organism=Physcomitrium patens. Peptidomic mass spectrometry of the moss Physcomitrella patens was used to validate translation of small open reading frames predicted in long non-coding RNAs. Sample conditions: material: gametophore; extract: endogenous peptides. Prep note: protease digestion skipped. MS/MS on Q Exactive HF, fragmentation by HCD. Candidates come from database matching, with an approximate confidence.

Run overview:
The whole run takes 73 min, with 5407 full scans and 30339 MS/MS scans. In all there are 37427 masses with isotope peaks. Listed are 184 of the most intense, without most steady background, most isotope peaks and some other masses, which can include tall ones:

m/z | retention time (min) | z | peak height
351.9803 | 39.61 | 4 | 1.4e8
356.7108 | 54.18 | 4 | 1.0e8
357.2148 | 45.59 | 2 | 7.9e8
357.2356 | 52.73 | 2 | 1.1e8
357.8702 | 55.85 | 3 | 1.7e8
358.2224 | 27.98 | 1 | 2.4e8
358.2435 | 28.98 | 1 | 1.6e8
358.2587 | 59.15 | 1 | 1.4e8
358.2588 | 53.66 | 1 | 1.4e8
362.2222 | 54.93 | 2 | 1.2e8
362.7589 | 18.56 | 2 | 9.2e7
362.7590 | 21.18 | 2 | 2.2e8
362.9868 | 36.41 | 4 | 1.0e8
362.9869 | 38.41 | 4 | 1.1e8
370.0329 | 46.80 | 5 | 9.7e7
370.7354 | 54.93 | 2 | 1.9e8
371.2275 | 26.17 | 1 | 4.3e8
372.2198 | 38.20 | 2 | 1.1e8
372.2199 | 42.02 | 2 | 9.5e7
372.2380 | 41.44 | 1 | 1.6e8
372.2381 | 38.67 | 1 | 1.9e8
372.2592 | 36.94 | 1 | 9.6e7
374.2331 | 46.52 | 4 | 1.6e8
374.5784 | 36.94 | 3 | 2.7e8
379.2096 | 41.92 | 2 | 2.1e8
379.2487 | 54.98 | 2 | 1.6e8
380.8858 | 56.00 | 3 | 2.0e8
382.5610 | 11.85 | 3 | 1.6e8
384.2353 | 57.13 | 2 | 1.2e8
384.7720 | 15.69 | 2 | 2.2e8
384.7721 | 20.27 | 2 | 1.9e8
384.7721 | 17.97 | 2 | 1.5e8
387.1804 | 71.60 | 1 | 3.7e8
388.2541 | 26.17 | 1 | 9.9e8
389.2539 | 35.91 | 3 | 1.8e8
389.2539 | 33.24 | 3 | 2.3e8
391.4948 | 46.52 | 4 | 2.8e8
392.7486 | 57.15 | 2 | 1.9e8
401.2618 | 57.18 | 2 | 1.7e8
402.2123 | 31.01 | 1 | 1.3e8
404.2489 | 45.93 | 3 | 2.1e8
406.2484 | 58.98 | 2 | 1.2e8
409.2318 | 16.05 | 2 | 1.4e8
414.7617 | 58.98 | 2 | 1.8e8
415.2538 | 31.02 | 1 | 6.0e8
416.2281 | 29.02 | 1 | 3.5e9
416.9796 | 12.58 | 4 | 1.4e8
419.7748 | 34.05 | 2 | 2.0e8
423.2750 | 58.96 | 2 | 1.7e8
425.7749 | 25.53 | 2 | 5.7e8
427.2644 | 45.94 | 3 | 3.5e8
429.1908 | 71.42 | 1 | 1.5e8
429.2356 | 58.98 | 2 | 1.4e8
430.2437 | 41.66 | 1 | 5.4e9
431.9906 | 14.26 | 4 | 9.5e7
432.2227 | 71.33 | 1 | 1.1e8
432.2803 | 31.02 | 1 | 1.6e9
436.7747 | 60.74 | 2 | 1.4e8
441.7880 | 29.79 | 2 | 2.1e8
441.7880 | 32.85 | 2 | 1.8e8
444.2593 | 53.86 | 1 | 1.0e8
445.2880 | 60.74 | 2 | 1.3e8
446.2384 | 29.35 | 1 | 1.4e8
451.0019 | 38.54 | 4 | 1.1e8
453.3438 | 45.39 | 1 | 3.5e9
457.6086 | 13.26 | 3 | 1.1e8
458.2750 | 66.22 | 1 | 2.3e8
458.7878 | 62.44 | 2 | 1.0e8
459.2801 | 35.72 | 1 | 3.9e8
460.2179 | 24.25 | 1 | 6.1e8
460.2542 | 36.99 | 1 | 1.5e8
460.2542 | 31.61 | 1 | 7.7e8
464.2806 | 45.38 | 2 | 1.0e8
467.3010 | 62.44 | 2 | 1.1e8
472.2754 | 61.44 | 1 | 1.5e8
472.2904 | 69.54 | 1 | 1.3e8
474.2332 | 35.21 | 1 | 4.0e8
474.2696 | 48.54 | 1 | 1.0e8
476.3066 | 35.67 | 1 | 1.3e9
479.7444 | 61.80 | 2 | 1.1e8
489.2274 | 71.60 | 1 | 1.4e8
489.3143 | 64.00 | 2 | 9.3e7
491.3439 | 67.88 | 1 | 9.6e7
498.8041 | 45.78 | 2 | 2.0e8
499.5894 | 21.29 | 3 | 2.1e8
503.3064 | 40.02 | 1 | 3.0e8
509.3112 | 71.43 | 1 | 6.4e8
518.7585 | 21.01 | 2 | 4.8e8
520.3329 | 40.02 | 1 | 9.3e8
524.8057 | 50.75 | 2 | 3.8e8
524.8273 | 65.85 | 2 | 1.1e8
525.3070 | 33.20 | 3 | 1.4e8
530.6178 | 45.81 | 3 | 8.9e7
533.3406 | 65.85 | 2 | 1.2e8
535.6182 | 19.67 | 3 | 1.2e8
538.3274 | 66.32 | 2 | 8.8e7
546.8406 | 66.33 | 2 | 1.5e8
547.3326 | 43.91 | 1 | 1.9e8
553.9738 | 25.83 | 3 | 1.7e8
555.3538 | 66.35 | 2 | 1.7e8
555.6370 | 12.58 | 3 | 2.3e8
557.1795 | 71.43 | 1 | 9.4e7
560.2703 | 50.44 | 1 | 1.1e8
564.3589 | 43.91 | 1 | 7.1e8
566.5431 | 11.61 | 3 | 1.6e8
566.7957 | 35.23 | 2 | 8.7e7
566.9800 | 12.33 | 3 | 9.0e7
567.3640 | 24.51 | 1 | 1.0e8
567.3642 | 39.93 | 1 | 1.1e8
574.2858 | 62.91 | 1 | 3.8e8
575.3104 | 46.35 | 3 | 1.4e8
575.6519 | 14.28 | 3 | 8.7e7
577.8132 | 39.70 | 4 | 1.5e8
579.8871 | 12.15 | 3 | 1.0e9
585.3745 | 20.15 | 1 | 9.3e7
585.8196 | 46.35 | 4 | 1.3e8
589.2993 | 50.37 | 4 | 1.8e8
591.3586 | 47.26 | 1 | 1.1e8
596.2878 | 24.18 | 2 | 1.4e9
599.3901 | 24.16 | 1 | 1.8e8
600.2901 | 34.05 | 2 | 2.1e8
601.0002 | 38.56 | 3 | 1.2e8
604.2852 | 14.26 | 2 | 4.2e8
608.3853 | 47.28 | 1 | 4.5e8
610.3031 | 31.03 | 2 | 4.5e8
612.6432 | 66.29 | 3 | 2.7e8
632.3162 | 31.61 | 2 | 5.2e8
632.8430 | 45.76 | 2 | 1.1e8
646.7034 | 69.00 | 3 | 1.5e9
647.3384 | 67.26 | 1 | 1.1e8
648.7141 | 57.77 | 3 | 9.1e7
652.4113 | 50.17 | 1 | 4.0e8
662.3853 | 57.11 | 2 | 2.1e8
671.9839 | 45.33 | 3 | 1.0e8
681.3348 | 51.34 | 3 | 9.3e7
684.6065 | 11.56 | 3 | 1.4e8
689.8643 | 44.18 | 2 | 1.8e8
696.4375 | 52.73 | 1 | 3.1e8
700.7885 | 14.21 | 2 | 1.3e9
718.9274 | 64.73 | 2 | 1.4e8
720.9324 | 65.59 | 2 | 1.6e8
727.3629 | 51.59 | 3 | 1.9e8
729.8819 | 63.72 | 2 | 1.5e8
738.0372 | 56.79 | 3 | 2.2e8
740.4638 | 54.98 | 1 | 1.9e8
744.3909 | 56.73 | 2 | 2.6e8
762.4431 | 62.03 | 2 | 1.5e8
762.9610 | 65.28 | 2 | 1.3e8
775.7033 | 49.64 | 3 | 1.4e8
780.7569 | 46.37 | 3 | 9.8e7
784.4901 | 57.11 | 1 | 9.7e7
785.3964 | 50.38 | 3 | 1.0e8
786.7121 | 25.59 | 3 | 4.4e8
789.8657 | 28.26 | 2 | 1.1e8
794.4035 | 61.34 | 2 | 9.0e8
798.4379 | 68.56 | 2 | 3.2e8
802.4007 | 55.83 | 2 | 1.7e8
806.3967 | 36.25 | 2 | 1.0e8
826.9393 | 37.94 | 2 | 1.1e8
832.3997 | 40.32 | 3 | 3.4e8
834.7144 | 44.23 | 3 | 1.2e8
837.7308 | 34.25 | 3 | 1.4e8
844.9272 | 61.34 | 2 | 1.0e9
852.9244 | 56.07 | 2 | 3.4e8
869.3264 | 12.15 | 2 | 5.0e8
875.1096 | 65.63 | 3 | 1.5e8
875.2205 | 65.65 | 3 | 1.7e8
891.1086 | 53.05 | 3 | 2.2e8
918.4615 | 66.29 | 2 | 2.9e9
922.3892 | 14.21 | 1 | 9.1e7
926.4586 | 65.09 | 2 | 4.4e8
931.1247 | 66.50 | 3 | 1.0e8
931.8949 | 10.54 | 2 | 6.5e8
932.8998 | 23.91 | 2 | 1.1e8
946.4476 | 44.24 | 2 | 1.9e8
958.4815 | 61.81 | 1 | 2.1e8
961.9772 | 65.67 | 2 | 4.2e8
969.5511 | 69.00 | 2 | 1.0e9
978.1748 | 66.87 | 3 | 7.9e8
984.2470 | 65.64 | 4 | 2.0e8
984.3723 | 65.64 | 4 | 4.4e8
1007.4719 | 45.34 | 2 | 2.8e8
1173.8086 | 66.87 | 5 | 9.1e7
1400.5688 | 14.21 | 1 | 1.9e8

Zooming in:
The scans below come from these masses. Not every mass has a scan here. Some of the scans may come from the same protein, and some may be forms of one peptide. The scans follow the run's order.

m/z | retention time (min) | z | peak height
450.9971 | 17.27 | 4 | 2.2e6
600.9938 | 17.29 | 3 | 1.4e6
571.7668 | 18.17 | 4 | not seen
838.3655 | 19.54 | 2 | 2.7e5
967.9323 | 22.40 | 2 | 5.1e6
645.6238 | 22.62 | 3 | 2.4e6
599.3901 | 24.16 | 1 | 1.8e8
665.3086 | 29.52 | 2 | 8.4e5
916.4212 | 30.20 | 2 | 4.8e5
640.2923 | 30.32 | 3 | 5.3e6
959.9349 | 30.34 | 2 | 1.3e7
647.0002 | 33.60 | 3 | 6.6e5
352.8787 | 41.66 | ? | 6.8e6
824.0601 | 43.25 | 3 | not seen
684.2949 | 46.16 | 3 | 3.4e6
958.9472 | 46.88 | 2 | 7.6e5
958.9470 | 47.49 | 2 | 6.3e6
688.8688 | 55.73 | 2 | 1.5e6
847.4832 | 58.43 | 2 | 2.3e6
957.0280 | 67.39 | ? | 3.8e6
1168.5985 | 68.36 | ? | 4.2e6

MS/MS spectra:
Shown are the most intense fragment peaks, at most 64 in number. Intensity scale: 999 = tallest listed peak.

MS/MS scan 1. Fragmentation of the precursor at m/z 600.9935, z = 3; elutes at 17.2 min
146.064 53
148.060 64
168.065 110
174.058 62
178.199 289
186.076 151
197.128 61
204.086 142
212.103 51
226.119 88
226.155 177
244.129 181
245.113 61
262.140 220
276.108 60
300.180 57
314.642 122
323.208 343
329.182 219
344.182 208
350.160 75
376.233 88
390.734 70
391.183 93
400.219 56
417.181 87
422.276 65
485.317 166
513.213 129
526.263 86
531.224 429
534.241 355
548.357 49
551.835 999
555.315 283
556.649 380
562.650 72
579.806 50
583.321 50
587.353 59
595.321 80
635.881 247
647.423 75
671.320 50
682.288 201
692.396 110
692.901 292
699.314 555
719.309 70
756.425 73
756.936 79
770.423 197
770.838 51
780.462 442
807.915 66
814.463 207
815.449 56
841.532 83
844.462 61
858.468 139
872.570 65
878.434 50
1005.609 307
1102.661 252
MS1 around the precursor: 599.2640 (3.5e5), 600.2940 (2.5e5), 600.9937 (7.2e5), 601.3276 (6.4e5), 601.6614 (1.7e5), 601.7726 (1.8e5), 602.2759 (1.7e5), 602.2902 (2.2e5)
Interpreted peaks: y2 = 262.140 | y5 = 555.315 | y7 = 780.462 | y7²⁺ = 390.734 | y9 = 1005.609 | y10 = 1102.661 | y10²⁺ = 551.835 | y11²⁺ = 587.353 | y12²⁺ = 635.881 | y13²⁺ = 692.901 | y15²⁺ = 814.463 | b1 = 174.058 | b3 = 417.181 | b4 = 531.224 | b5²⁺ = 314.642 | b6 = 699.314 | b6²⁺ = 350.160 | b14²⁺ = 770.423 | y2-H2O = 244.129 | y2-NH3 = 245.113 | y3-NH3 = 344.182 | b4-H2O = 513.213 | b6-NH3 = 682.288 | a1 = 146.064 | a6 = 671.320 | precursor-NH3³⁺ = 595.321 | internal-PV = 197.128 | internal-NP = 212.103 | internal-PK = 226.155 | internal-PPK = 323.208 | internal-KPPV = 422.276 | internal-PPKPK = 548.357 | internal-PKPPVK = 647.423
Rank 1: [+42.0106]-MDKNPAPPKPKPPVKD
Posterior probability: 99%
Source protein: Glabrous enhancer-binding protein-like DBD domain-containing protein (LOC112278866, A9TXG6)

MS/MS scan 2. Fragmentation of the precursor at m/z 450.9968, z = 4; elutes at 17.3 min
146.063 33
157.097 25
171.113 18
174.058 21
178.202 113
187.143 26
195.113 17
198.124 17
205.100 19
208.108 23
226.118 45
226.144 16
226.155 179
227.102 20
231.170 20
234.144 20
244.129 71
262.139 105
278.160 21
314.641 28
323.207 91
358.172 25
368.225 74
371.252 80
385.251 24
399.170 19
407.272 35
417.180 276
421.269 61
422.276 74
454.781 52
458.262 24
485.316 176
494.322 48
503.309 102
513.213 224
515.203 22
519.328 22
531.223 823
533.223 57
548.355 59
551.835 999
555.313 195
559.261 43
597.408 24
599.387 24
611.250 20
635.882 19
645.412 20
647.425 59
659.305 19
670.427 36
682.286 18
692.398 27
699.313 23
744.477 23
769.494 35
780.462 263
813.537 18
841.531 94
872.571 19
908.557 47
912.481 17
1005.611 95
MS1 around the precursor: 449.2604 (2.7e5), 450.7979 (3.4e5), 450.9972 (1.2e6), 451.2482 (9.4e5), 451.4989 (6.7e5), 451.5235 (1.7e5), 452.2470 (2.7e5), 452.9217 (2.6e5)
The same neutral mass as scan 1, at another charge and at about the same time. Recurring here: scan 1's b5²⁺, b6, y2, y5, y7, y9, y10²⁺ and y12²⁺.
Interpreted peaks: y2 = 262.139 | y4 = 458.262 | y5 = 555.313 | y5²⁺ = 278.160 | y7 = 780.462 | y8 = 908.557 | y8²⁺ = 454.781 | y9 = 1005.611 | y9²⁺ = 503.309 | y10²⁺ = 551.835 | y10³⁺ = 368.225 | y12²⁺ = 635.882 | b1 = 174.058 | b3 = 417.180 | b4 = 531.223 | b5²⁺ = 314.641 | b6 = 699.313 | y2-H2O = 244.129 | b3-H2O = 399.170 | b4-H2O = 513.213 | b5-NH3 = 611.250 | b6-NH3 = 682.286 | a1 = 146.063 | internal-PP = 195.113 | internal-PK = 226.155 | internal-PPK = 323.207 | internal-DKN = 358.172 | internal-KPPV = 422.276 | internal-PKPPV = 519.328 | internal-PPKPK = 548.355 | internal-PPKPKP = 645.412 | internal-PKPPVK = 647.425
Rank 1: [+42.0106]-MDKNPAPPKPKPPVKD
Posterior probability: 99%
Source protein: Glabrous enhancer-binding protein-like DBD domain-containing protein (LOC112278866, A9TXG6)

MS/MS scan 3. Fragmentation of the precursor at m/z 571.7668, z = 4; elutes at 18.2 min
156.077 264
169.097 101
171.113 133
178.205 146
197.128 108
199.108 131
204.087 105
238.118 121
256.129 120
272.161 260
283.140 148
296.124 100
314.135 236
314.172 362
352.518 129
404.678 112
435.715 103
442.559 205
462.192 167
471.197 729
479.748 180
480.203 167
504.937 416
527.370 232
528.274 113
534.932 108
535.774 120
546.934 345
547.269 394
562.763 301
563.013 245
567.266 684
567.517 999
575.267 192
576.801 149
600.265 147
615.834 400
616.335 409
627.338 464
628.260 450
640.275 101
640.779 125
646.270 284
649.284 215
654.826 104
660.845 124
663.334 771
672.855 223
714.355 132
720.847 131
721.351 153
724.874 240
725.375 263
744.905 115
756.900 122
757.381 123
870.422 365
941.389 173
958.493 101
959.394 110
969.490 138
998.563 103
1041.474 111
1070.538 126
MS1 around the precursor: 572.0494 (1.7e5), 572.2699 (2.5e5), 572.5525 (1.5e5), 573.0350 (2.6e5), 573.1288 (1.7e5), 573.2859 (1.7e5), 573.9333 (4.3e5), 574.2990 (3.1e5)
Interpreted peaks: y1 = 156.077 | y5 = 627.338 | y5²⁺ = 314.172 | y7 = 870.422 | y7²⁺ = 435.715 | y8 = 969.490 | y9 = 1070.538 | y9²⁺ = 535.774 | y12²⁺ = 663.334 | y12³⁺ = 442.559 | y13²⁺ = 720.847 | y15³⁺ = 546.934 | b6 = 646.270 | b9 = 959.394 | b9²⁺ = 480.203 | y12-NH3²⁺ = 654.826 | b6-H2O = 628.260 | b9-H2O = 941.389 | b9-H2O²⁺ = 471.197 | b13-H2O²⁺ = 649.284 | precursor-H2O⁴⁺ = 567.266 | precursor-NH3⁴⁺ = 567.517 | internal-PT-CO = 171.113 | internal-PT = 199.108 | internal-PSA-H2O = 238.118 | internal-PSA = 256.129 | internal-ATV = 272.161 | internal-PTD-H2O = 296.124 | internal-PTD = 314.135 | y15³⁺ isotope = 547.269 | y13²⁺ isotope = 721.351
Rank 1: EGAHNHPTDPSATVNEPRAFH
Posterior probability: 90%
Source protein: Uncharacterized protein (LOC112278541, A0A2K1IA93)

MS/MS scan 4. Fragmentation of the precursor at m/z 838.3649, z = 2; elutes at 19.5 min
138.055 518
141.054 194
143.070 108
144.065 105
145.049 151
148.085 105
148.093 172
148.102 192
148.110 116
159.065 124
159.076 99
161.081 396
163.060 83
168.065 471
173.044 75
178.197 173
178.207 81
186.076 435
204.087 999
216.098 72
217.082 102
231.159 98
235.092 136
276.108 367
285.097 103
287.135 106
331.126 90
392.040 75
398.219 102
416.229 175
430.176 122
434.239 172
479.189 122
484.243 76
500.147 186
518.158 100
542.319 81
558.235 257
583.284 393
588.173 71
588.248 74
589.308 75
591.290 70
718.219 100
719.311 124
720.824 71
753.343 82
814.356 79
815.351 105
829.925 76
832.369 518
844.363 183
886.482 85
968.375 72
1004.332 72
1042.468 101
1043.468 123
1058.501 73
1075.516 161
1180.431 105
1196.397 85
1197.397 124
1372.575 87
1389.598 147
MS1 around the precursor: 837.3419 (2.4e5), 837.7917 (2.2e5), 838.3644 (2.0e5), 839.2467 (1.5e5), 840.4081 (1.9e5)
Interpreted peaks: y2 = 235.092 | y8 = 832.369 | y13 = 1389.598 | b2 = 159.076 | b3 = 287.135 | b6 = 588.248 | b8 = 844.363 | b10 = 1042.468 | y2-H2O = 217.082 | y3-H2O = 331.126 | y8-H2O = 814.356 | y13-NH3 = 1372.575 | b10 isotope = 1043.468
Rank 1: SAQPGM[+15.9949]QQPTGLDNTD
Posterior probability: 90%
Source protein: Uncharacterized protein (LOC112278541, A0A2K1IA93)

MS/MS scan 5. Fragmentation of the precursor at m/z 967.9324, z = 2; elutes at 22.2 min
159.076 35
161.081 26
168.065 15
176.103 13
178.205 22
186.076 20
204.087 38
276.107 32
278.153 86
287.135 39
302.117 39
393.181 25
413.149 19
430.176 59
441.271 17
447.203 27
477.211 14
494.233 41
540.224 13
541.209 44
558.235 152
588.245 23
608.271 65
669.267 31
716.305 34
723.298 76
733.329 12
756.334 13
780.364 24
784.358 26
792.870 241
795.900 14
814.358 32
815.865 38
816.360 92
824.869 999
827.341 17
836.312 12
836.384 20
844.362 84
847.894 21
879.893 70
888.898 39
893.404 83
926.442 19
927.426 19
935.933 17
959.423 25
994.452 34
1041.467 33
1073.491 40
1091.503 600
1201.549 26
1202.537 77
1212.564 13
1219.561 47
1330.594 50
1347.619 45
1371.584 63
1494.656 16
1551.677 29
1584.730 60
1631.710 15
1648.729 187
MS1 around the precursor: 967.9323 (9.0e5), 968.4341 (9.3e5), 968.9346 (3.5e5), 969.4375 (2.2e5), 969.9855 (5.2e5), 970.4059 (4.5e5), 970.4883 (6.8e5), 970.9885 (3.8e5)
Relative to scan 4, the neutral mass is about 259.13 Da heavier. Shared peaks include that scan's b2, b3, b6 and b8. Moved by the same mass: scan 4's y2 to 494.233 (y4 here), y8 to 1091.503 (y10 here), y13 to 1648.729 (y15 here).
Interpreted peaks: y2 = 278.153 | y3 = 393.181 | y4 = 494.233 | y5 = 608.271 | y6 = 723.298 | y7 = 836.384 | y8 = 893.404 | y9 = 994.452 | y10 = 1091.503 | y11 = 1219.561 | y12 = 1347.619 | y13 = 1494.656 | y14 = 1551.677 | y15 = 1648.729 | y15²⁺ = 824.869 | y16²⁺ = 888.898 | b2 = 159.076 | b3 = 287.135 | b6 = 588.245 | b7 = 716.305 | b8 = 844.362 | b12 = 1212.564 | y10-H2O = 1073.491 | y11-H2O = 1201.549 | y11-NH3 = 1202.537 | y12-NH3 = 1330.594 | y15-CH4SO = 1584.730 | y15-NH3 = 1631.710 | y15-CH4SO²⁺ = 792.870 | y15-H2O²⁺ = 815.865 | y15-NH3²⁺ = 816.360 | y16-H2O²⁺ = 879.893 | b8-CH4SO = 780.364 | b8-NH3 = 827.341 | precursor-CH4SO²⁺ = 935.933 | precursor-NH3²⁺ = 959.423 | internal-PGM[+15.9949] = 302.117 | internal-QPGM[+15.9949] = 430.176 | internal-PGM[+15.9949]QQ = 558.235
Rank 1: SAQPGM[+15.9949]QQPTGLDNTDMK
Posterior probability: 99%
Source protein: Uncharacterized protein (LOC112278541, A0A2K1IA93)

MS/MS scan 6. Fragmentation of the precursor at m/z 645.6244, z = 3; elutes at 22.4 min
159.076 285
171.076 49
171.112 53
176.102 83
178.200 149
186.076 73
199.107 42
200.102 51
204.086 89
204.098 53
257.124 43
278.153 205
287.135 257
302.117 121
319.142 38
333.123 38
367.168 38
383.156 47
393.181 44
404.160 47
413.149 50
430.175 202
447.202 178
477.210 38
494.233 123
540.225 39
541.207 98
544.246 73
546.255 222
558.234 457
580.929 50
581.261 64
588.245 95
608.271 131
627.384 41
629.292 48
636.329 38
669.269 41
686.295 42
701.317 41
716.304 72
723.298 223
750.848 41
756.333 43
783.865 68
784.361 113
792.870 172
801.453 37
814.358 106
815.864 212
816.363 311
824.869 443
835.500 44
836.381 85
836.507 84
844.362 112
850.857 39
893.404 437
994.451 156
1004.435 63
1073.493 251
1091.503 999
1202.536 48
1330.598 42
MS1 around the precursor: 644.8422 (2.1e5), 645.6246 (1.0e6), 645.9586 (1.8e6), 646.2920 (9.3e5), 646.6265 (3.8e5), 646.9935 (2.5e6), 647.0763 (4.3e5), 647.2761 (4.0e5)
Same neutral mass as scan 5, in a different charge state and at about the same time. Shared peaks include that scan's y4, y5, y6, y7, y8, y9, y10 and y15²⁺.
Interpreted peaks: y2 = 278.153 | y3 = 393.181 | y4 = 494.233 | y5 = 608.271 | y6 = 723.298 | y7 = 836.381 | y8 = 893.404 | y8²⁺ = 447.202 | y9 = 994.451 | y10 = 1091.503 | y10²⁺ = 546.255 | y15²⁺ = 824.869 | b2 = 159.076 | b3 = 287.135 | b6 = 588.245 | b7 = 716.304 | b8 = 844.362 | y10-H2O = 1073.493 | y11-NH3 = 1202.536 | y12-NH3 = 1330.598 | y15-CH4SO²⁺ = 792.870 | y15-H2O²⁺ = 815.864 | y15-NH3²⁺ = 816.363 | internal-GL = 171.112 | internal-PT = 199.107 | internal-AQ = 200.102 | internal-QQ = 257.124 | internal-PGM[+15.9949] = 302.117 | internal-GM[+15.9949]Q = 333.123 | internal-M[+15.9949]QQ = 404.160 | internal-QPGM[+15.9949] = 430.175 | internal-PGM[+15.9949]QQ = 558.234
Rank 1: SAQPGM[+15.9949]QQPTGLDNTDMK
Posterior probability: 90%
Next best: SAQP[+15.9949]GMQQPTGLDNTDMK (5%)
The peaks do not settle the modification site.
Source protein: Uncharacterized protein (LOC112278541, A0A2K1IA93)

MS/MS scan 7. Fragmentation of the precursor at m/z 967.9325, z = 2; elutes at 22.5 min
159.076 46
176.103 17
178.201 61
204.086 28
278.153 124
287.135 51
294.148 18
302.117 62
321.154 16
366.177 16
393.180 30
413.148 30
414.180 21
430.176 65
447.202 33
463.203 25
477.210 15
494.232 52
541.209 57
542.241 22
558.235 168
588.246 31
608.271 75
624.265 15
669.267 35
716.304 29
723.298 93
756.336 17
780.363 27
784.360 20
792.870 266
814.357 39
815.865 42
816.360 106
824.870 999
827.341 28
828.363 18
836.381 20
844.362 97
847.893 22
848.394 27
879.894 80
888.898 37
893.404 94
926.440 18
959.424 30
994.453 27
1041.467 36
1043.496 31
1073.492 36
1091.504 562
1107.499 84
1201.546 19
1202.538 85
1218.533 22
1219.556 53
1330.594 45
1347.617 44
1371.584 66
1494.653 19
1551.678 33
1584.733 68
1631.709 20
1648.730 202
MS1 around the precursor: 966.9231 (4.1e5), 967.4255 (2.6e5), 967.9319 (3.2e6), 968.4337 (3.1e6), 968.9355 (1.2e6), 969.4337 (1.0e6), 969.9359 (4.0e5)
Same precursor as scan 5 and at about the same time. The peaks in common include scan 5's y10, y11, y12, y13, y14, y15, y15²⁺ and y16²⁺.
Interpreted peaks: y2 = 278.153 | y3 = 393.180 | y4 = 494.232 | y5 = 608.271 | y6 = 723.298 | y7 = 836.381 | y8 = 893.404 | y9 = 994.453 | y10 = 1091.504 | y11 = 1219.556 | y12 = 1347.617 | y13 = 1494.653 | y14 = 1551.678 | y15 = 1648.730 | y15²⁺ = 824.870 | y16²⁺ = 888.898 | b2 = 159.076 | b3 = 287.135 | b6 = 588.246 | b7 = 716.304 | b8 = 844.362 | y10-H2O = 1073.492 | y11-H2O = 1201.546 | y11-NH3 = 1202.538 | y12-NH3 = 1330.594 | y15-CH4SO = 1584.733 | y15-NH3 = 1631.709 | y15-CH4SO²⁺ = 792.870 | y15-H2O²⁺ = 815.865 | y15-NH3²⁺ = 816.360 | y16-H2O²⁺ = 879.894 | b4-H2O = 366.177 | b8-CH4SO = 780.363 | b8-NH3 = 827.341 | precursor-NH3²⁺ = 959.424 | internal-PGM[+15.9949] = 302.117 | internal-QPGM[+15.9949] = 430.176 | internal-PGM[+15.9949]QQ = 558.235
Rank 1: SAQPGM[+15.9949]QQPTGLDNTDMK
Posterior probability: 99%
Source protein: Uncharacterized protein (LOC112278541, A0A2K1IA93)

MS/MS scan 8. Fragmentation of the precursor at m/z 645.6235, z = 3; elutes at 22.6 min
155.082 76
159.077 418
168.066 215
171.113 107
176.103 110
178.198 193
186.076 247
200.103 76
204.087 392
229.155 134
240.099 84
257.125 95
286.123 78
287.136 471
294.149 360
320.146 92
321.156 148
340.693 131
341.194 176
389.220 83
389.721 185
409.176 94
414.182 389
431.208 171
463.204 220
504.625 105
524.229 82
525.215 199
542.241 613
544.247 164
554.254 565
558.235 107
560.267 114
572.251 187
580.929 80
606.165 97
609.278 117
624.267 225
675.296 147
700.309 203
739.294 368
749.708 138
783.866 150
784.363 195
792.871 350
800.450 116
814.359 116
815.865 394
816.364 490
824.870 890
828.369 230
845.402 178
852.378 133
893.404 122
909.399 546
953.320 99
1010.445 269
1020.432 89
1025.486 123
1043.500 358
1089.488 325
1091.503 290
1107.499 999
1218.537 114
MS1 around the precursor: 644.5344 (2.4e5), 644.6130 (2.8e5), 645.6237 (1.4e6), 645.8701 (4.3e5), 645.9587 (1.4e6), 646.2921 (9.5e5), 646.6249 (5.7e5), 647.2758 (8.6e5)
Same neutral mass as scan 5, in a different charge state and at about the same time. A modification may sit on another residue here, which would move the fragments between the two sites. The peaks in common include that scan's b2, b3 and y15²⁺.
Interpreted peaks: y2 = 294.149 | y3 = 409.176 | y5 = 624.267 | y6 = 739.294 | y7 = 852.378 | y8 = 909.399 | y9 = 1010.445 | y10 = 1107.499 | y10²⁺ = 554.254 | y15²⁺ = 824.870 | b2 = 159.077 | b3 = 287.136 | b6 = 572.251 | b7 = 700.309 | b8 = 828.369 | y5-CH4SO = 560.267 | y6-CH4SO = 675.296 | y8-CH4SO = 845.402 | y10-CH4SO = 1043.500 | y10-H2O = 1089.488 | y11-NH3 = 1218.537 | y11-H2O²⁺ = 609.278 | y15-CH4SO²⁺ = 792.871 | y15-H2O²⁺ = 815.865 | y15-NH3²⁺ = 816.364 | internal-PG = 155.082 | internal-GL = 171.113 | internal-AQ = 200.103 | internal-QQ = 257.125 | internal-PGM = 286.123 | internal-QPGM = 414.182 | internal-PGMQQ = 542.241
Rank 1: SAQPGMQQPTGLDNTDM[+15.9949]K
Posterior probability: 99%
Source protein: Uncharacterized protein (LOC112278541, A0A2K1IA93)

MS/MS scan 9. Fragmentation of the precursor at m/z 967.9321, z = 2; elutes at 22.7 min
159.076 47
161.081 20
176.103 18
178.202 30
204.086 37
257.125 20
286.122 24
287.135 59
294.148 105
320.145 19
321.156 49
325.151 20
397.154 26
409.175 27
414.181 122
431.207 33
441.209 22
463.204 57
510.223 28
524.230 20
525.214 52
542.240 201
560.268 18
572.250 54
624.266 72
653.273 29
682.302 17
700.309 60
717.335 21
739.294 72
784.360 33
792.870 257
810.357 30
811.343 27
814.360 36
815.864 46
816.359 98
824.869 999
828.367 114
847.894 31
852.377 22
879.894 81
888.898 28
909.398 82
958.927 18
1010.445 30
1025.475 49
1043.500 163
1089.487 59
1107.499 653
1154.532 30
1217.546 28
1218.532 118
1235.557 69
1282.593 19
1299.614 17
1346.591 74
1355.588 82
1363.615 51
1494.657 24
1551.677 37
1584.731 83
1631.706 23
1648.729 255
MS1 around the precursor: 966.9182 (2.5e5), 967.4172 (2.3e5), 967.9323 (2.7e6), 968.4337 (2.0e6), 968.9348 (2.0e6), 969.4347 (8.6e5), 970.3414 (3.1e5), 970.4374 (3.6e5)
The same precursor as scan 5. A modification may sit on another residue here, which would move the fragments between the two sites. Recurring here: scan 5's b2, b3, y13, y14, y15, y15²⁺ and y16²⁺.
Interpreted peaks: y2 = 294.148 | y3 = 409.175 | y4 = 510.223 | y5 = 624.266 | y6 = 739.294 | y7 = 852.377 | y8 = 909.398 | y9 = 1010.445 | y10 = 1107.499 | y11 = 1235.557 | y12 = 1363.615 | y13 = 1494.657 | y14 = 1551.677 | y15 = 1648.729 | y15²⁺ = 824.869 | y16²⁺ = 888.898 | b2 = 159.076 | b3 = 287.135 | b5 = 441.209 | b6 = 572.250 | b7 = 700.309 | b8 = 828.367 | y5-CH4SO = 560.268 | y10-CH4SO = 1043.500 | y10-H2O = 1089.487 | y11-H2O = 1217.546 | y11-NH3 = 1218.532 | y12-CH4SO = 1299.614 | y12-NH3 = 1346.591 | y15-CH4SO = 1584.731 | y15-NH3 = 1631.706 | y15-CH4SO²⁺ = 792.870 | y15-H2O²⁺ = 815.864 | y15-NH3²⁺ = 816.359 | y16-H2O²⁺ = 879.894 | b8-H2O = 810.357 | b8-NH3 = 811.343 | precursor-H2O²⁺ = 958.927 | internal-QQ = 257.125 | internal-PGM = 286.122 | internal-QPGM = 414.181 | internal-PGMQQ = 542.240
Rank 1: SAQPGMQQPTGLDNTDM[+15.9949]K
Posterior probability: 99%
Source protein: Uncharacterized protein (LOC112278541, A0A2K1IA93)

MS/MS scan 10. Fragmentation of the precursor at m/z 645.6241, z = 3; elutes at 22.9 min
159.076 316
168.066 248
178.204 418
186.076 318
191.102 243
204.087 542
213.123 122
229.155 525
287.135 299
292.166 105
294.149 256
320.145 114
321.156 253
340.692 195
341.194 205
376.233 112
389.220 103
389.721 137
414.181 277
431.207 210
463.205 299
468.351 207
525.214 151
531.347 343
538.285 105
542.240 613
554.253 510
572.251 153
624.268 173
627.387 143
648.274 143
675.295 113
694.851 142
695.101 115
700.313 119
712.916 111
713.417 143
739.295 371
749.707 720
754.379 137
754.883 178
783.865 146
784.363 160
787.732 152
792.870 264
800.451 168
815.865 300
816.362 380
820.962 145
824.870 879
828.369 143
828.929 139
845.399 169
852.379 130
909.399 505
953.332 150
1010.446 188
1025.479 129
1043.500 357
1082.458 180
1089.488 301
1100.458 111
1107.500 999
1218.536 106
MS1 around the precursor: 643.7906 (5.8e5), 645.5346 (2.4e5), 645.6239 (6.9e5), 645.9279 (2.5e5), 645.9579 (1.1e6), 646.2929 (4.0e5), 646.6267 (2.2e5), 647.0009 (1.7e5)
The same neutral mass as scan 7, at another charge and at about the same time. A modification may sit on another residue here, which would move the fragments between the two sites. Shared peaks include scan 7's b2, b3 and y15²⁺.
Interpreted peaks: y2 = 294.149 | y5 = 624.268 | y6 = 739.295 | y7 = 852.379 | y8 = 909.399 | y9 = 1010.446 | y10 = 1107.500 | y10²⁺ = 554.253 | y15²⁺ = 824.870 | b2 = 159.076 | b3 = 287.135 | b6 = 572.251 | b7 = 700.313 | b8 = 828.369 | y6-CH4SO = 675.295 | y8-CH4SO = 845.399 | y10-CH4SO = 1043.500 | y10-H2O = 1089.488 | y11-NH3 = 1218.536 | y15-CH4SO²⁺ = 792.870 | y15-H2O²⁺ = 815.865 | y15-NH3²⁺ = 816.362 | internal-QPGM = 414.181 | internal-PGMQQ = 542.240
Rank 1: SAQPGMQQPTGLDNTDM[+15.9949]K
Posterior probability: 99%
Source protein: Uncharacterized protein (LOC112278541, A0A2K1IA93)

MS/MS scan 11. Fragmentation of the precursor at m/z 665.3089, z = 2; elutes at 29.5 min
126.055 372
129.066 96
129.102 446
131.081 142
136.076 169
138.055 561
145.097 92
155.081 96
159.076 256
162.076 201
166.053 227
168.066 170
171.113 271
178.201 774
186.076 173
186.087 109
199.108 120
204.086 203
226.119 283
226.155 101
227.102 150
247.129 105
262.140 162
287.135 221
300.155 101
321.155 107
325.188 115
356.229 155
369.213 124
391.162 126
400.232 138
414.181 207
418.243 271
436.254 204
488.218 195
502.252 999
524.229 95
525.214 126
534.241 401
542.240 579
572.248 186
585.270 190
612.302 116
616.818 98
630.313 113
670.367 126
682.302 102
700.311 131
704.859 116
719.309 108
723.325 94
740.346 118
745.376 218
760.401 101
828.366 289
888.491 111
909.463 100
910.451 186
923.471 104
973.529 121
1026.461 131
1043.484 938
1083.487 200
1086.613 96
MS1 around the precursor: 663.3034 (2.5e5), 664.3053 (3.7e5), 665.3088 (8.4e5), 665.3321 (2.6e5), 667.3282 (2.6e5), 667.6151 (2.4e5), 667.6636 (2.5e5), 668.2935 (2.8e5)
Against scan 4, the neutral mass is about 346.11 Da lighter. The peaks in common include that scan's b2 and b3. Shifted by that mass: that scan's y13 to 1043.484 (y10 here).
Interpreted peaks: y2 = 247.129 | y5 = 502.252 | y6 = 630.313 | y10 = 1043.484 | b2 = 159.076 | b3 = 287.135 | b6 = 572.248 | b7 = 700.311 | b8 = 828.366 | b10 = 1026.461 | b11 = 1083.487 | y6-H2O = 612.302 | b7-H2O = 682.302 | a2 = 131.081 | internal-PTGL = 369.213 | internal-QPGM = 414.181 | internal-PGMQQ = 542.240
Rank 1: SAQPGMQQPTGLD
Posterior probability: 99%
Source protein: Uncharacterized protein (LOC112278541, A0A2K1IA93)

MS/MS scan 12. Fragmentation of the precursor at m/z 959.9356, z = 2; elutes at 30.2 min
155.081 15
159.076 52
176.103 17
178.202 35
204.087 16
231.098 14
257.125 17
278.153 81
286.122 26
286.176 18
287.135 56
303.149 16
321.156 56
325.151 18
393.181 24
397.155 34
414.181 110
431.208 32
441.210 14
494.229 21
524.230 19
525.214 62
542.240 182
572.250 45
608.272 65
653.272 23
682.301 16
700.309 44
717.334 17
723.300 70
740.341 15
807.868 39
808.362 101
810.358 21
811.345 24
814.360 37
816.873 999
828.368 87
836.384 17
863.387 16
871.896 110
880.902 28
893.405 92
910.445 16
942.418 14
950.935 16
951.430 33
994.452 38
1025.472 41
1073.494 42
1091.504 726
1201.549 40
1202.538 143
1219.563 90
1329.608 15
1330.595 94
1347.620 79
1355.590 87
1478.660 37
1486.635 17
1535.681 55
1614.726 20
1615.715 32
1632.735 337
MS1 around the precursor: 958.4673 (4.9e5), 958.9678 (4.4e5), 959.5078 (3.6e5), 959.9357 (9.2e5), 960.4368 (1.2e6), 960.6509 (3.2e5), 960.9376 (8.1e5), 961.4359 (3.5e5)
Against scan 8, this peptide measures about 15.99 Da lighter. Recurring here: scan 8's b2, b3, b6, b7 and b8. Shifted by that mass: scan 8's y2 to 278.153, y3 to 393.181, y5 to 608.272, y6 to 723.300, y7 to 836.384.
Interpreted peaks: y2 = 278.153 | y3 = 393.181 | y4 = 494.229 | y5 = 608.272 | y6 = 723.300 | y7 = 836.384 | y8 = 893.405 | y9 = 994.452 | y10 = 1091.504 | y11 = 1219.563 | y12 = 1347.620 | y13 = 1478.660 | y14 = 1535.681 | y15 = 1632.735 | y15²⁺ = 816.873 | y16²⁺ = 880.902 | b2 = 159.076 | b3 = 287.135 | b5 = 441.210 | b6 = 572.250 | b7 = 700.309 | b8 = 828.368 | y10-H2O = 1073.494 | y11-H2O = 1201.549 | y11-NH3 = 1202.538 | y12-H2O = 1329.608 | y12-NH3 = 1330.595 | y15-H2O = 1614.726 | y15-NH3 = 1615.715 | y15-H2O²⁺ = 807.868 | y15-NH3²⁺ = 808.362 | y16-H2O²⁺ = 871.896 | b7-H2O = 682.301 | b8-H2O = 810.358 | b8-NH3 = 811.345 | precursor-H2O²⁺ = 950.935 | precursor-NH3²⁺ = 951.430 | internal-PG = 155.081 | internal-QQ = 257.125 | internal-PGM = 286.122 | internal-QPGM = 414.181 | internal-PGMQQ = 542.240
Rank 1: SAQPGMQQPTGLDNTDMK
Posterior probability: 99%
Source protein: Uncharacterized protein (LOC112278541, A0A2K1IA93)

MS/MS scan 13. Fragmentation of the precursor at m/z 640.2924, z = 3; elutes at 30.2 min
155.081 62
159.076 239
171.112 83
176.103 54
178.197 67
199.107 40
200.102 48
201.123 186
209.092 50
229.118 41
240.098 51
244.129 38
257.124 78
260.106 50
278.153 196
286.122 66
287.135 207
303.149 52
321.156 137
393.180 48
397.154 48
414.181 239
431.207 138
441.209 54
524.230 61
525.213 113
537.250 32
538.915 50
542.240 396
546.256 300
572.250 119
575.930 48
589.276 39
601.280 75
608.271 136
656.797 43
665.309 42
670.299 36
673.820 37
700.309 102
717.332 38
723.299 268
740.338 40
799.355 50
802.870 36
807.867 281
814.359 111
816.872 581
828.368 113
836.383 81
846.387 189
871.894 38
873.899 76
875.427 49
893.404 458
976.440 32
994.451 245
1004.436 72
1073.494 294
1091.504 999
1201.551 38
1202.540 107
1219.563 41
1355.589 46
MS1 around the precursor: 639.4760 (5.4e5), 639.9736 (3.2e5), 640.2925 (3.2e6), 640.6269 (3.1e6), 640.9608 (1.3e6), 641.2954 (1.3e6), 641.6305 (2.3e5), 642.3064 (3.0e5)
Same neutral mass as scan 12, at another charge and at about the same time. Recurring here: scan 12's y5, y6, y7, y8, y9, y10, y11 and y15²⁺.
Interpreted peaks: y2 = 278.153 | y3 = 393.180 | y5 = 608.271 | y6 = 723.299 | y7 = 836.383 | y8 = 893.404 | y9 = 994.451 | y10 = 1091.504 | y10²⁺ = 546.256 | y11 = 1219.563 | y15²⁺ = 816.872 | b2 = 159.076 | b3 = 287.135 | b5 = 441.209 | b6 = 572.250 | b7 = 700.309 | b8 = 828.368 | y9-H2O = 976.440 | y10-H2O = 1073.494 | y10-H2O²⁺ = 537.250 | y11-H2O = 1201.551 | y11-NH3 = 1202.540 | y11-H2O²⁺ = 601.280 | y12-H2O²⁺ = 665.309 | y15-H2O²⁺ = 807.867 | y16-H2O²⁺ = 871.894 | internal-PG = 155.081 | internal-GL = 171.112 | internal-PT = 199.107 | internal-AQ = 200.102 | internal-LD-CO = 201.123 | internal-LD = 229.118 | internal-QQ = 257.124 | internal-MQ = 260.106 | internal-PGM = 286.122 | internal-QPGM = 414.181 | internal-PGMQQ = 542.240
Rank 1: SAQPGMQQPTGLDNTDMK
Posterior probability: 99%
Source protein: Uncharacterized protein (LOC112278541, A0A2K1IA93)

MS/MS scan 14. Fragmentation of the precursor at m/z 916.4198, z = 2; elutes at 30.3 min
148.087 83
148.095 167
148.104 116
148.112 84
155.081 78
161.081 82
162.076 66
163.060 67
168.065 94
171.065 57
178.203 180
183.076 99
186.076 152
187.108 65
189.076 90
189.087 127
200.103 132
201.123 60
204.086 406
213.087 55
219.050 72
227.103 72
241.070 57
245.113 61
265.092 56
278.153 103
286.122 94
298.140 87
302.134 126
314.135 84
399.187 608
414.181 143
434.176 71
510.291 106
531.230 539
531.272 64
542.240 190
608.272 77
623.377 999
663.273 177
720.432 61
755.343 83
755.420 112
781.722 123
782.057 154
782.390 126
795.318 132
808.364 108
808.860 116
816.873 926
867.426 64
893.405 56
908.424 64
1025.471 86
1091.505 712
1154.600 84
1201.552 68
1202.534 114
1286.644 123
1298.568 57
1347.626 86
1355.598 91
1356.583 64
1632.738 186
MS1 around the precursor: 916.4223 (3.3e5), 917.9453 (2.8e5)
Relative to scan 13, this peptide measures about 87.03 Da lighter. Recurring here: that scan's y2, y5, y8, y10 and y15²⁺. Shifted by that mass: that scan's b3 to 200.103 (b2 here).
Interpreted peaks: y2 = 278.153 | y5 = 608.272 | y8 = 893.405 | y10 = 1091.505 | y12 = 1347.626 | y15 = 1632.738 | y15²⁺ = 816.873 | b2 = 200.103 | y11-H2O = 1201.552 | y11-NH3 = 1202.534 | y15-NH3²⁺ = 808.364 | b2-NH3 = 183.076 | internal-PGM = 286.122 | internal-QPGM = 414.181 | internal-PGMQQ = 542.240 | y15-NH3²⁺ isotope = 808.860
Rank 1: AQPGMQQPTGLDNTDMK
Posterior probability: 90%
Source protein: Uncharacterized protein (LOC112278541, A0A2K1IA93)

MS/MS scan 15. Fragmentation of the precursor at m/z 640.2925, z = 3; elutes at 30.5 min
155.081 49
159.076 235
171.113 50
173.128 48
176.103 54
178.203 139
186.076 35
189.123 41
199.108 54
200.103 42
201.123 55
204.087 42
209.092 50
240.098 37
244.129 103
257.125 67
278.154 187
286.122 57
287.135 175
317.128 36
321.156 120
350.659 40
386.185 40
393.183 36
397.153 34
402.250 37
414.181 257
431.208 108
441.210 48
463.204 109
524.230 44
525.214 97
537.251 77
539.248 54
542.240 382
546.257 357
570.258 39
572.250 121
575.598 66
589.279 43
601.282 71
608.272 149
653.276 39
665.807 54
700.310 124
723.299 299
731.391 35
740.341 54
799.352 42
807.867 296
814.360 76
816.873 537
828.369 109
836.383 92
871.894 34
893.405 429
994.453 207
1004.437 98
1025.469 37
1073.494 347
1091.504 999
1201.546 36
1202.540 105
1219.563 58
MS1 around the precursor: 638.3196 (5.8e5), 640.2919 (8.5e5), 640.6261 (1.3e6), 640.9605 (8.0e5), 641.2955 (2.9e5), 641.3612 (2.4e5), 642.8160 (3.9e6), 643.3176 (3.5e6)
The same precursor as scan 13 and at about the same time. Shared peaks include scan 13's y6, y7, y8, y9, y10, y10²⁺, y11 and y15²⁺.
Interpreted peaks: y2 = 278.154 | y3 = 393.183 | y5 = 608.272 | y6 = 723.299 | y7 = 836.383 | y8 = 893.405 | y9 = 994.453 | y10 = 1091.504 | y10²⁺ = 546.257 | y11 = 1219.563 | y15²⁺ = 816.873 | b2 = 159.076 | b3 = 287.135 | b5 = 441.210 | b6 = 572.250 | b7 = 700.310 | b8 = 828.369 | y10-H2O = 1073.494 | y10-H2O²⁺ = 537.251 | y11-H2O = 1201.546 | y11-NH3 = 1202.540 | y11-H2O²⁺ = 601.282 | y12-NH3²⁺ = 665.807 | y15-H2O²⁺ = 807.867 | y16-H2O²⁺ = 871.894 | internal-PG = 155.081 | internal-GL = 171.113 | internal-PT = 199.108 | internal-AQ = 200.103 | internal-QQ = 257.125 | internal-PGM = 286.122 | internal-GMQ = 317.128 | internal-QPGM = 414.181 | internal-PGMQQ = 542.240
Rank 1: SAQPGMQQPTGLDNTDMK
Posterior probability: 99%
Source protein: Uncharacterized protein (LOC112278541, A0A2K1IA93)

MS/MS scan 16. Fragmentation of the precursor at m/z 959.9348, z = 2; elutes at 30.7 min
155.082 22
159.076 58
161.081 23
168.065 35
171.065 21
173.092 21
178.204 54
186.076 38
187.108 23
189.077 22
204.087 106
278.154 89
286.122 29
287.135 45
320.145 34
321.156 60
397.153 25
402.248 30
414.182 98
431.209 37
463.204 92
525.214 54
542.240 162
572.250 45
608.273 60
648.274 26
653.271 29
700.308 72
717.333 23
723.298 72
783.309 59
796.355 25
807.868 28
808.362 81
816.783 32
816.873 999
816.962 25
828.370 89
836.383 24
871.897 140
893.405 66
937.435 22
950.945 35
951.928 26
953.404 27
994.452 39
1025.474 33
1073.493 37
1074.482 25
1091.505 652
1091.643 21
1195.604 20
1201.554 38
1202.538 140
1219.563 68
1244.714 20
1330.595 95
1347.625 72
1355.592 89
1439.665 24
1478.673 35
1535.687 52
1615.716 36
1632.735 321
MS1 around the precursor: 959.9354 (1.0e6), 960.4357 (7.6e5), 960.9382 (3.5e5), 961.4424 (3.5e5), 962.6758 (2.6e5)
The same neutral mass as scan 13, at another charge and at about the same time. The peaks in common include scan 13's y5, y6, y7, y8, y9, y10, y11 and y15²⁺.
Interpreted peaks: y2 = 278.154 | y5 = 608.273 | y6 = 723.298 | y7 = 836.383 | y8 = 893.405 | y9 = 994.452 | y10 = 1091.505 | y11 = 1219.563 | y12 = 1347.625 | y13 = 1478.673 | y14 = 1535.687 | y15 = 1632.735 | y15²⁺ = 816.873 | b2 = 159.076 | b3 = 287.135 | b6 = 572.250 | b7 = 700.308 | b8 = 828.370 | y10-H2O = 1073.493 | y10-NH3 = 1074.482 | y11-H2O = 1201.554 | y11-NH3 = 1202.538 | y12-NH3 = 1330.595 | y15-NH3 = 1615.716 | y15-H2O²⁺ = 807.868 | y15-NH3²⁺ = 808.362 | y16-H2O²⁺ = 871.897 | internal-PG = 155.082 | internal-PGM = 286.122 | internal-QPGM = 414.182 | internal-PGMQQ = 542.240
Rank 1: SAQPGMQQPTGLDNTDMK
Posterior probability: 99%
Source protein: Uncharacterized protein (LOC112278541, A0A2K1IA93)

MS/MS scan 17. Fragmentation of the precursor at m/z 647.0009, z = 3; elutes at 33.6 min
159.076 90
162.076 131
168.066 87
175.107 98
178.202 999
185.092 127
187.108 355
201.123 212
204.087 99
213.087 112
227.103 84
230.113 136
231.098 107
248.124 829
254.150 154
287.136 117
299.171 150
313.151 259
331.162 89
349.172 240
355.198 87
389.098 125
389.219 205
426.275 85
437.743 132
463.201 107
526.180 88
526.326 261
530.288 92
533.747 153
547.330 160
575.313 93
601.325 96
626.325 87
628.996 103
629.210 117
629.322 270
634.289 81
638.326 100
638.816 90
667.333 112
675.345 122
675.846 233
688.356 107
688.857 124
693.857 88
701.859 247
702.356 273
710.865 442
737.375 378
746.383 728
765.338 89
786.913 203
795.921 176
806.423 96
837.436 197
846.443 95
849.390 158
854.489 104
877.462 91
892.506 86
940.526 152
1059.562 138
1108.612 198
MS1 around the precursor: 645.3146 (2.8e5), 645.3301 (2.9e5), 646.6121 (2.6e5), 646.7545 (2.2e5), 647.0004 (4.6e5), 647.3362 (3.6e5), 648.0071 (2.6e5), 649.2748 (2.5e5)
Interpreted peaks: y2 = 248.124 | y3 = 349.172 | y17²⁺ = 877.462 | b3 = 299.171 | b7²⁺ = 389.219 | b13²⁺ = 675.345 | b14²⁺ = 710.865 | b15²⁺ = 746.383 | b16²⁺ = 795.921 | b17²⁺ = 846.443 | y2-H2O = 230.113 | y2-NH3 = 231.098 | y3-H2O = 331.162 | y7-H2O = 629.322 | b10-NH3 = 1059.562 | b10-NH3²⁺ = 530.288 | b12-NH3²⁺ = 638.326 | b14-H2O²⁺ = 701.859 | b14-NH3²⁺ = 702.356 | b15-H2O²⁺ = 737.375 | b16-H2O²⁺ = 786.913 | b17-H2O²⁺ = 837.436 | internal-LS = 201.123
Rank 1: QGINKVHDALSEGAAVTTQ
Posterior probability: 90%
Source protein: Uncharacterized protein (LOC112278541, A0A2K1IA93)

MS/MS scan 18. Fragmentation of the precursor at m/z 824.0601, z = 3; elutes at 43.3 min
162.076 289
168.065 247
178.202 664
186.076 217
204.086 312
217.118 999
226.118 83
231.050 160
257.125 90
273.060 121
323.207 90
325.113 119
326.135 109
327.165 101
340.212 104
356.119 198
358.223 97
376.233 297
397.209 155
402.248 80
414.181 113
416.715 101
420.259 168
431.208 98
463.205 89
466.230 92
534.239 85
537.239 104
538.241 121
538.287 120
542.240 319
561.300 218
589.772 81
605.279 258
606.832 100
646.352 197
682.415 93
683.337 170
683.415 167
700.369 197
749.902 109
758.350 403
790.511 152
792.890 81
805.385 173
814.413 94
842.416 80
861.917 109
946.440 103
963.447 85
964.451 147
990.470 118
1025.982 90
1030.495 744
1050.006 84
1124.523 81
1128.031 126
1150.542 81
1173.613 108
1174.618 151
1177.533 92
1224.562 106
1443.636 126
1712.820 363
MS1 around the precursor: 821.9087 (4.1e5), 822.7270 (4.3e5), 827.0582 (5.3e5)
Interpreted peaks: y2 = 217.118 | y7 = 758.350 | b7 = 805.385 | b9 = 1030.495 | b15²⁺ = 792.890 | b16 = 1712.820 | y3-H2O = 327.165 | b19-H2O²⁺ = 990.470 | internal-PGLE = 397.209 | internal-QPGM = 414.181 | internal-PGMQQ = 542.240
Rank 1: STSPREFPQPGLESAQPGMQQPT
Posterior probability: 60%
Source protein: Uncharacterized protein (LOC112278541, A0A2K1IA93), if the peptide is right

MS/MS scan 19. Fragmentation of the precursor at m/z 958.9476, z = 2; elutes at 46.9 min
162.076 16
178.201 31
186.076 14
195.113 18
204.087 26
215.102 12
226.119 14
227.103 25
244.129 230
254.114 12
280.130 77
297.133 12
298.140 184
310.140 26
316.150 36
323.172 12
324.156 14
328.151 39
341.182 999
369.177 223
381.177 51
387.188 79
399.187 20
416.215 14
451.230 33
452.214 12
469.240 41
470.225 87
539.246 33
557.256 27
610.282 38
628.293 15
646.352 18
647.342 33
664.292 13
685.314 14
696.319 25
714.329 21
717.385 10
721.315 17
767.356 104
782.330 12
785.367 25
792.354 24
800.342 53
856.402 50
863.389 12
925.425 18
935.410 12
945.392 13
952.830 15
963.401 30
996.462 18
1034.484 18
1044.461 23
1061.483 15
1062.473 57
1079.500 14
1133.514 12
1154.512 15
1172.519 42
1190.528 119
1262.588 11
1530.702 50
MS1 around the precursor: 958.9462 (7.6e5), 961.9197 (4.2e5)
Interpreted peaks: y2 = 244.129 | y3 = 341.182 | y4 = 469.240 | y10 = 1061.483 | y15 = 1530.702 | b2 = 215.102 | b3 = 316.150 | b4 = 387.188 | b7 = 714.329 | b8 = 785.367 | b9 = 856.402 | y2-H2O = 226.119 | y2-NH3 = 227.103 | y3-H2O = 323.172 | y3-NH3 = 324.156 | y4-H2O = 451.230 | y4-NH3 = 452.214 | y10-NH3 = 1044.461 | b3-H2O = 298.140 | b4-H2O = 369.177 | b7-H2O = 696.319 | b8-H2O = 767.356 | b10-H2O = 925.425 | b11-H2O = 996.462 | internal-PP = 195.113 | internal-PET-H2O = 310.140 | internal-PET = 328.151 | internal-TAPE = 399.187 | internal-PETAA = 470.225 | internal-PETAAS = 557.256
Rank 1: [+42.0106]-ATTAPETAASAGDYVQPPQ
Posterior probability: 99%
Source protein: Uncharacterized protein (LOC112278541, A0A2K1IA93)

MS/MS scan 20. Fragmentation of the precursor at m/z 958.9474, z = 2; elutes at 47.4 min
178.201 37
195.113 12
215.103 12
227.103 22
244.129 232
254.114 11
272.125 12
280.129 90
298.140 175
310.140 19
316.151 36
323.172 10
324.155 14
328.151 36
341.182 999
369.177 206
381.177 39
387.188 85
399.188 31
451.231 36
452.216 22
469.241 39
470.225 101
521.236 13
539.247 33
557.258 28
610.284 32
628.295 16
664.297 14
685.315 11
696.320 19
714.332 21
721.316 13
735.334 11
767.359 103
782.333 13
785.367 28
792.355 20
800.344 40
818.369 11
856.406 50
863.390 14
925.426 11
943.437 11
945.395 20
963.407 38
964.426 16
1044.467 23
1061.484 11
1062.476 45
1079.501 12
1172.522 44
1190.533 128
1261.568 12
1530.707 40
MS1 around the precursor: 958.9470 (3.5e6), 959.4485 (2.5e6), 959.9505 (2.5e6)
The same precursor as scan 19 and at about the same time. Shared peaks include that scan's b7, b8, b9, y2, y3, y4, y10 and y15.
Interpreted peaks: y2 = 244.129 | y3 = 341.182 | y4 = 469.241 | y10 = 1061.484 | y15 = 1530.707 | b2 = 215.103 | b3 = 316.151 | b4 = 387.188 | b7 = 714.332 | b8 = 785.367 | b9 = 856.406 | b10 = 943.437 | y2-NH3 = 227.103 | y3-H2O = 323.172 | y3-NH3 = 324.155 | y4-H2O = 451.231 | y4-NH3 = 452.216 | y10-NH3 = 1044.467 | b3-H2O = 298.140 | b4-H2O = 369.177 | b7-H2O = 696.320 | b8-H2O = 767.359 | b10-H2O = 925.426 | internal-PP = 195.113 | internal-PET-H2O = 310.140 | internal-PET = 328.151 | internal-TAPE = 399.188 | internal-PETAA = 470.225 | internal-PETAAS = 557.258
Rank 1: [+42.0106]-ATTAPETAASAGDYVQPPQ
Posterior probability: 99%
Source protein: Uncharacterized protein (LOC112278541, A0A2K1IA93)

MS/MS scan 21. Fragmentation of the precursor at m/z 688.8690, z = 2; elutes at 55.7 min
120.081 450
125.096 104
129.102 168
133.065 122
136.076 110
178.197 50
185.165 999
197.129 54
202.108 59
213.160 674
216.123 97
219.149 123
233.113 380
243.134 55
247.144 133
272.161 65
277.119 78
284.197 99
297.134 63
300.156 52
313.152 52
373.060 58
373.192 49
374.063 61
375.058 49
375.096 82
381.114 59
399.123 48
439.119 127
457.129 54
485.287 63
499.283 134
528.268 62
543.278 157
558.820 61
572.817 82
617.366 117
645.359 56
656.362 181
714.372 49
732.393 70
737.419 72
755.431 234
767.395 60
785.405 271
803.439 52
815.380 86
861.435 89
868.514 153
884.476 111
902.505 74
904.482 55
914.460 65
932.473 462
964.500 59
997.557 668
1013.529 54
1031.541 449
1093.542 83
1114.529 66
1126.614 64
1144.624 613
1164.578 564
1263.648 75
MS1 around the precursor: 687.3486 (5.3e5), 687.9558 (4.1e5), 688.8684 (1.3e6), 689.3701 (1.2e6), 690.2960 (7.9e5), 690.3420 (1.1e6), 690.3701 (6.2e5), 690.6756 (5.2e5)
Interpreted peaks: y2 = 233.113 | y8 = 964.500 | y9 = 1093.542 | y10 = 1164.578 | y11 = 1263.648 | b2 = 213.160 | b3 = 284.197 | b5 = 528.268 | b6 = 656.362 | b7 = 755.431 | b8 = 868.514 | b9 = 997.557 | b9²⁺ = 499.283 | b10 = 1144.624 | b10²⁺ = 572.817 | b7-H2O = 737.419 | b10-H2O = 1126.614 | a2 = 185.165 | internal-FV-CO = 219.149 | internal-IE = 243.134 | internal-FV = 247.144 | internal-EF = 277.119 | internal-VAE = 300.156 | imm(F) = 120.081
Rank 1: IVAEDKVIEFVD
Posterior probability: 99%
Source protein: Uncharacterized protein (LOC112278541, A0A2K1IA93)

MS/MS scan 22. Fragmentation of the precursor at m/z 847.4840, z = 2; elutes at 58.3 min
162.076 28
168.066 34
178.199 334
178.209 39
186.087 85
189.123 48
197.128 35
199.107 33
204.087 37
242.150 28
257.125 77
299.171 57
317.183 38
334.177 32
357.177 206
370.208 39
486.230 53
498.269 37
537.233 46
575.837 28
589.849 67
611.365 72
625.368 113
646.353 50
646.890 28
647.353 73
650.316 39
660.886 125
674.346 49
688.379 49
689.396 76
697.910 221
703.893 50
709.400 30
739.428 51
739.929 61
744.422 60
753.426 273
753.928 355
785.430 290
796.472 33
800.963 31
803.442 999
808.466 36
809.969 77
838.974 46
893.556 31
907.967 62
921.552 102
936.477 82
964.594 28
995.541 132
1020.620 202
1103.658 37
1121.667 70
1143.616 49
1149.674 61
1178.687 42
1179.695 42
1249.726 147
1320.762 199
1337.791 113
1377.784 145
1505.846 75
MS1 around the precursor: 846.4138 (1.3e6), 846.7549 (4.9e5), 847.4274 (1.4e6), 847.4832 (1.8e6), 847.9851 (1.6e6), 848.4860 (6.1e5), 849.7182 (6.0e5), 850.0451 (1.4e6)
Interpreted peaks: y2 = 189.123 | y3 = 317.183 | y8 = 674.346 | y14 = 1337.791 | b2 = 242.150 | b3 = 357.177 | b6 = 709.400 | b7 = 808.466 | b8 = 921.552 | b9 = 1020.620 | b10 = 1121.667 | b11 = 1178.687 | b11²⁺ = 589.849 | b12 = 1249.726 | b12²⁺ = 625.368 | b13 = 1320.762 | b13²⁺ = 660.886 | b14 = 1377.784 | b14²⁺ = 689.396 | b15 = 1505.846 | b15²⁺ = 753.426 | b16²⁺ = 809.969 | y3-H2O = 299.171 | b10-H2O = 1103.658 | b15-H2O²⁺ = 744.422 | b16-H2O²⁺ = 800.963 | a8 = 893.556 | precursor-NH3²⁺ = 838.974 | internal-AGQ = 257.125 | internal-AGQI = 370.208 | b15²⁺ isotope = 753.928 | b11 isotope = 1179.695
Rank 1: [+42.0106]-AKDPVRVLVTGAAGQIG
Posterior probability: 99%
Source protein: Malate dehydrogenase (LOC112273839, A9TI25)

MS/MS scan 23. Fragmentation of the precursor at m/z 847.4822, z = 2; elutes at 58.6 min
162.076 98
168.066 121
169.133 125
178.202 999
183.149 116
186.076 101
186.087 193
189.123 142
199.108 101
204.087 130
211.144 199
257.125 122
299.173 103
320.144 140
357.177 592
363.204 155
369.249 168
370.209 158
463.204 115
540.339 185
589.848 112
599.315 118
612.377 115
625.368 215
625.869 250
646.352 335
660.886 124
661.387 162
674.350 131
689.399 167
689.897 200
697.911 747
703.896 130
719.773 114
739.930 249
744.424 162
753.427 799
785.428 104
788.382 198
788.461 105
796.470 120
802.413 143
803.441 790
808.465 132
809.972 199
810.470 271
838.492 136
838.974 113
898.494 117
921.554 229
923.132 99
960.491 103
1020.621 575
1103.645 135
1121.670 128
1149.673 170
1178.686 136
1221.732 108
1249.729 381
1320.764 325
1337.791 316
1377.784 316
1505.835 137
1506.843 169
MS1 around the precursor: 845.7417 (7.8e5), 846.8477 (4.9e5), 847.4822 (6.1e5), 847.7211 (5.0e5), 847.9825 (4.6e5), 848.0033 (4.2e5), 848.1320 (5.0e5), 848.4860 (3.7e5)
Same precursor as scan 22 and at about the same time. Recurring here: that scan's b14, b14²⁺, b15, b15²⁺, b16²⁺, y2, y8 and y14.
Interpreted peaks: y2 = 189.123 | y8 = 674.350 | y14 = 1337.791 | b3 = 357.177 | b7 = 808.465 | b8 = 921.554 | b9 = 1020.621 | b10 = 1121.670 | b11 = 1178.686 | b11²⁺ = 589.848 | b12 = 1249.729 | b12²⁺ = 625.368 | b13 = 1320.764 | b13²⁺ = 660.886 | b14 = 1377.784 | b14²⁺ = 689.399 | b15 = 1505.835 | b15²⁺ = 753.427 | b16²⁺ = 809.972 | y3-H2O = 299.173 | b15-H2O²⁺ = 744.424 | a12 = 1221.732 | precursor-NH3²⁺ = 838.974 | internal-GQ = 186.087 | internal-AGQ = 257.125 | internal-AGQI = 370.209 | b12²⁺ isotope = 625.869 | b13²⁺ isotope = 661.387 | b14²⁺ isotope = 689.897 | b16²⁺ isotope = 810.470 | b15 isotope = 1506.843
Rank 1: [+42.0106]-AKDPVRVLVTGAAGQIG
Posterior probability: 99%
Source protein: Malate dehydrogenase (LOC112273839, A9TI25)

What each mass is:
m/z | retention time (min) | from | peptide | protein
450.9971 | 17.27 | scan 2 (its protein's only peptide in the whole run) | [+42.0106]-MDKNPAPPKPKPPVKD | Glabrous enhancer-binding protein-like DBD domain-containing protein (A9TXG6) (rests on one peptide)
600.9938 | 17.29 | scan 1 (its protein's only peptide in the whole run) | [+42.0106]-MDKNPAPPKPKPPVKD | Glabrous enhancer-binding protein-like DBD domain-containing protein (A9TXG6) (rests on one peptide)
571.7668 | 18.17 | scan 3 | EGAHNHPTDPSATVNEPRAFH | Uncharacterized protein (A0A2K1IA93)
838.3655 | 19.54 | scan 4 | SAQPGM[+15.9949]QQPTGLDNTD | Uncharacterized protein (A0A2K1IA93)
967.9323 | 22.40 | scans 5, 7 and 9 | SAQPGMQQPTGLDNTDM[+15.9949]K | Uncharacterized protein (A0A2K1IA93)
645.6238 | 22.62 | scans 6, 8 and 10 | SAQPGMQQPTGLDNTDM[+15.9949]K | Uncharacterized protein (A0A2K1IA93)
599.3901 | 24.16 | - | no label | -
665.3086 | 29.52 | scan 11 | SAQPGMQQPTGLD | Uncharacterized protein (A0A2K1IA93)
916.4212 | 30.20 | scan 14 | AQPGMQQPTGLDNTDMK | Uncharacterized protein (A0A2K1IA93)
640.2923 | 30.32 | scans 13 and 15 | SAQPGMQQPTGLDNTDMK | Uncharacterized protein (A0A2K1IA93)
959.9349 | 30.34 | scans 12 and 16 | SAQPGMQQPTGLDNTDMK | Uncharacterized protein (A0A2K1IA93)
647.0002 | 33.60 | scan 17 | QGINKVHDALSEGAAVTTQ | Uncharacterized protein (A0A2K1IA93)
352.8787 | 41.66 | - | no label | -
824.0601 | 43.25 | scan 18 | STSPREFPQPGLESAQPGMQQPT (uncertain) | Uncharacterized protein (A0A2K1IA93), if the peptide is right
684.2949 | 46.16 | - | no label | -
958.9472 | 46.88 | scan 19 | [+42.0106]-ATTAPETAASAGDYVQPPQ | Uncharacterized protein (A0A2K1IA93)
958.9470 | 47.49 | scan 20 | [+42.0106]-ATTAPETAASAGDYVQPPQ | Uncharacterized protein (A0A2K1IA93)
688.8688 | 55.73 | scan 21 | IVAEDKVIEFVD | Uncharacterized protein (A0A2K1IA93)
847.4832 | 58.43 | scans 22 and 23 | [+42.0106]-AKDPVRVLVTGAAGQIG | Malate dehydrogenase (A9TI25)
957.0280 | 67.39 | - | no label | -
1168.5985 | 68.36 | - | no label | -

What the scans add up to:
- Scans 3, 4, 5, 6, 7, 8, 9, 10, 11, 12, 13, 14, 15, 16, 17, 19, 20 and 21: 8 peptides of Uncharacterized protein (LOC112278541, A0A2K1IA93). These scans cover residues 2-20, 37-48, 152-170, 174-194 and 284-301 of its 301 residues. Scan 18 may belong here too.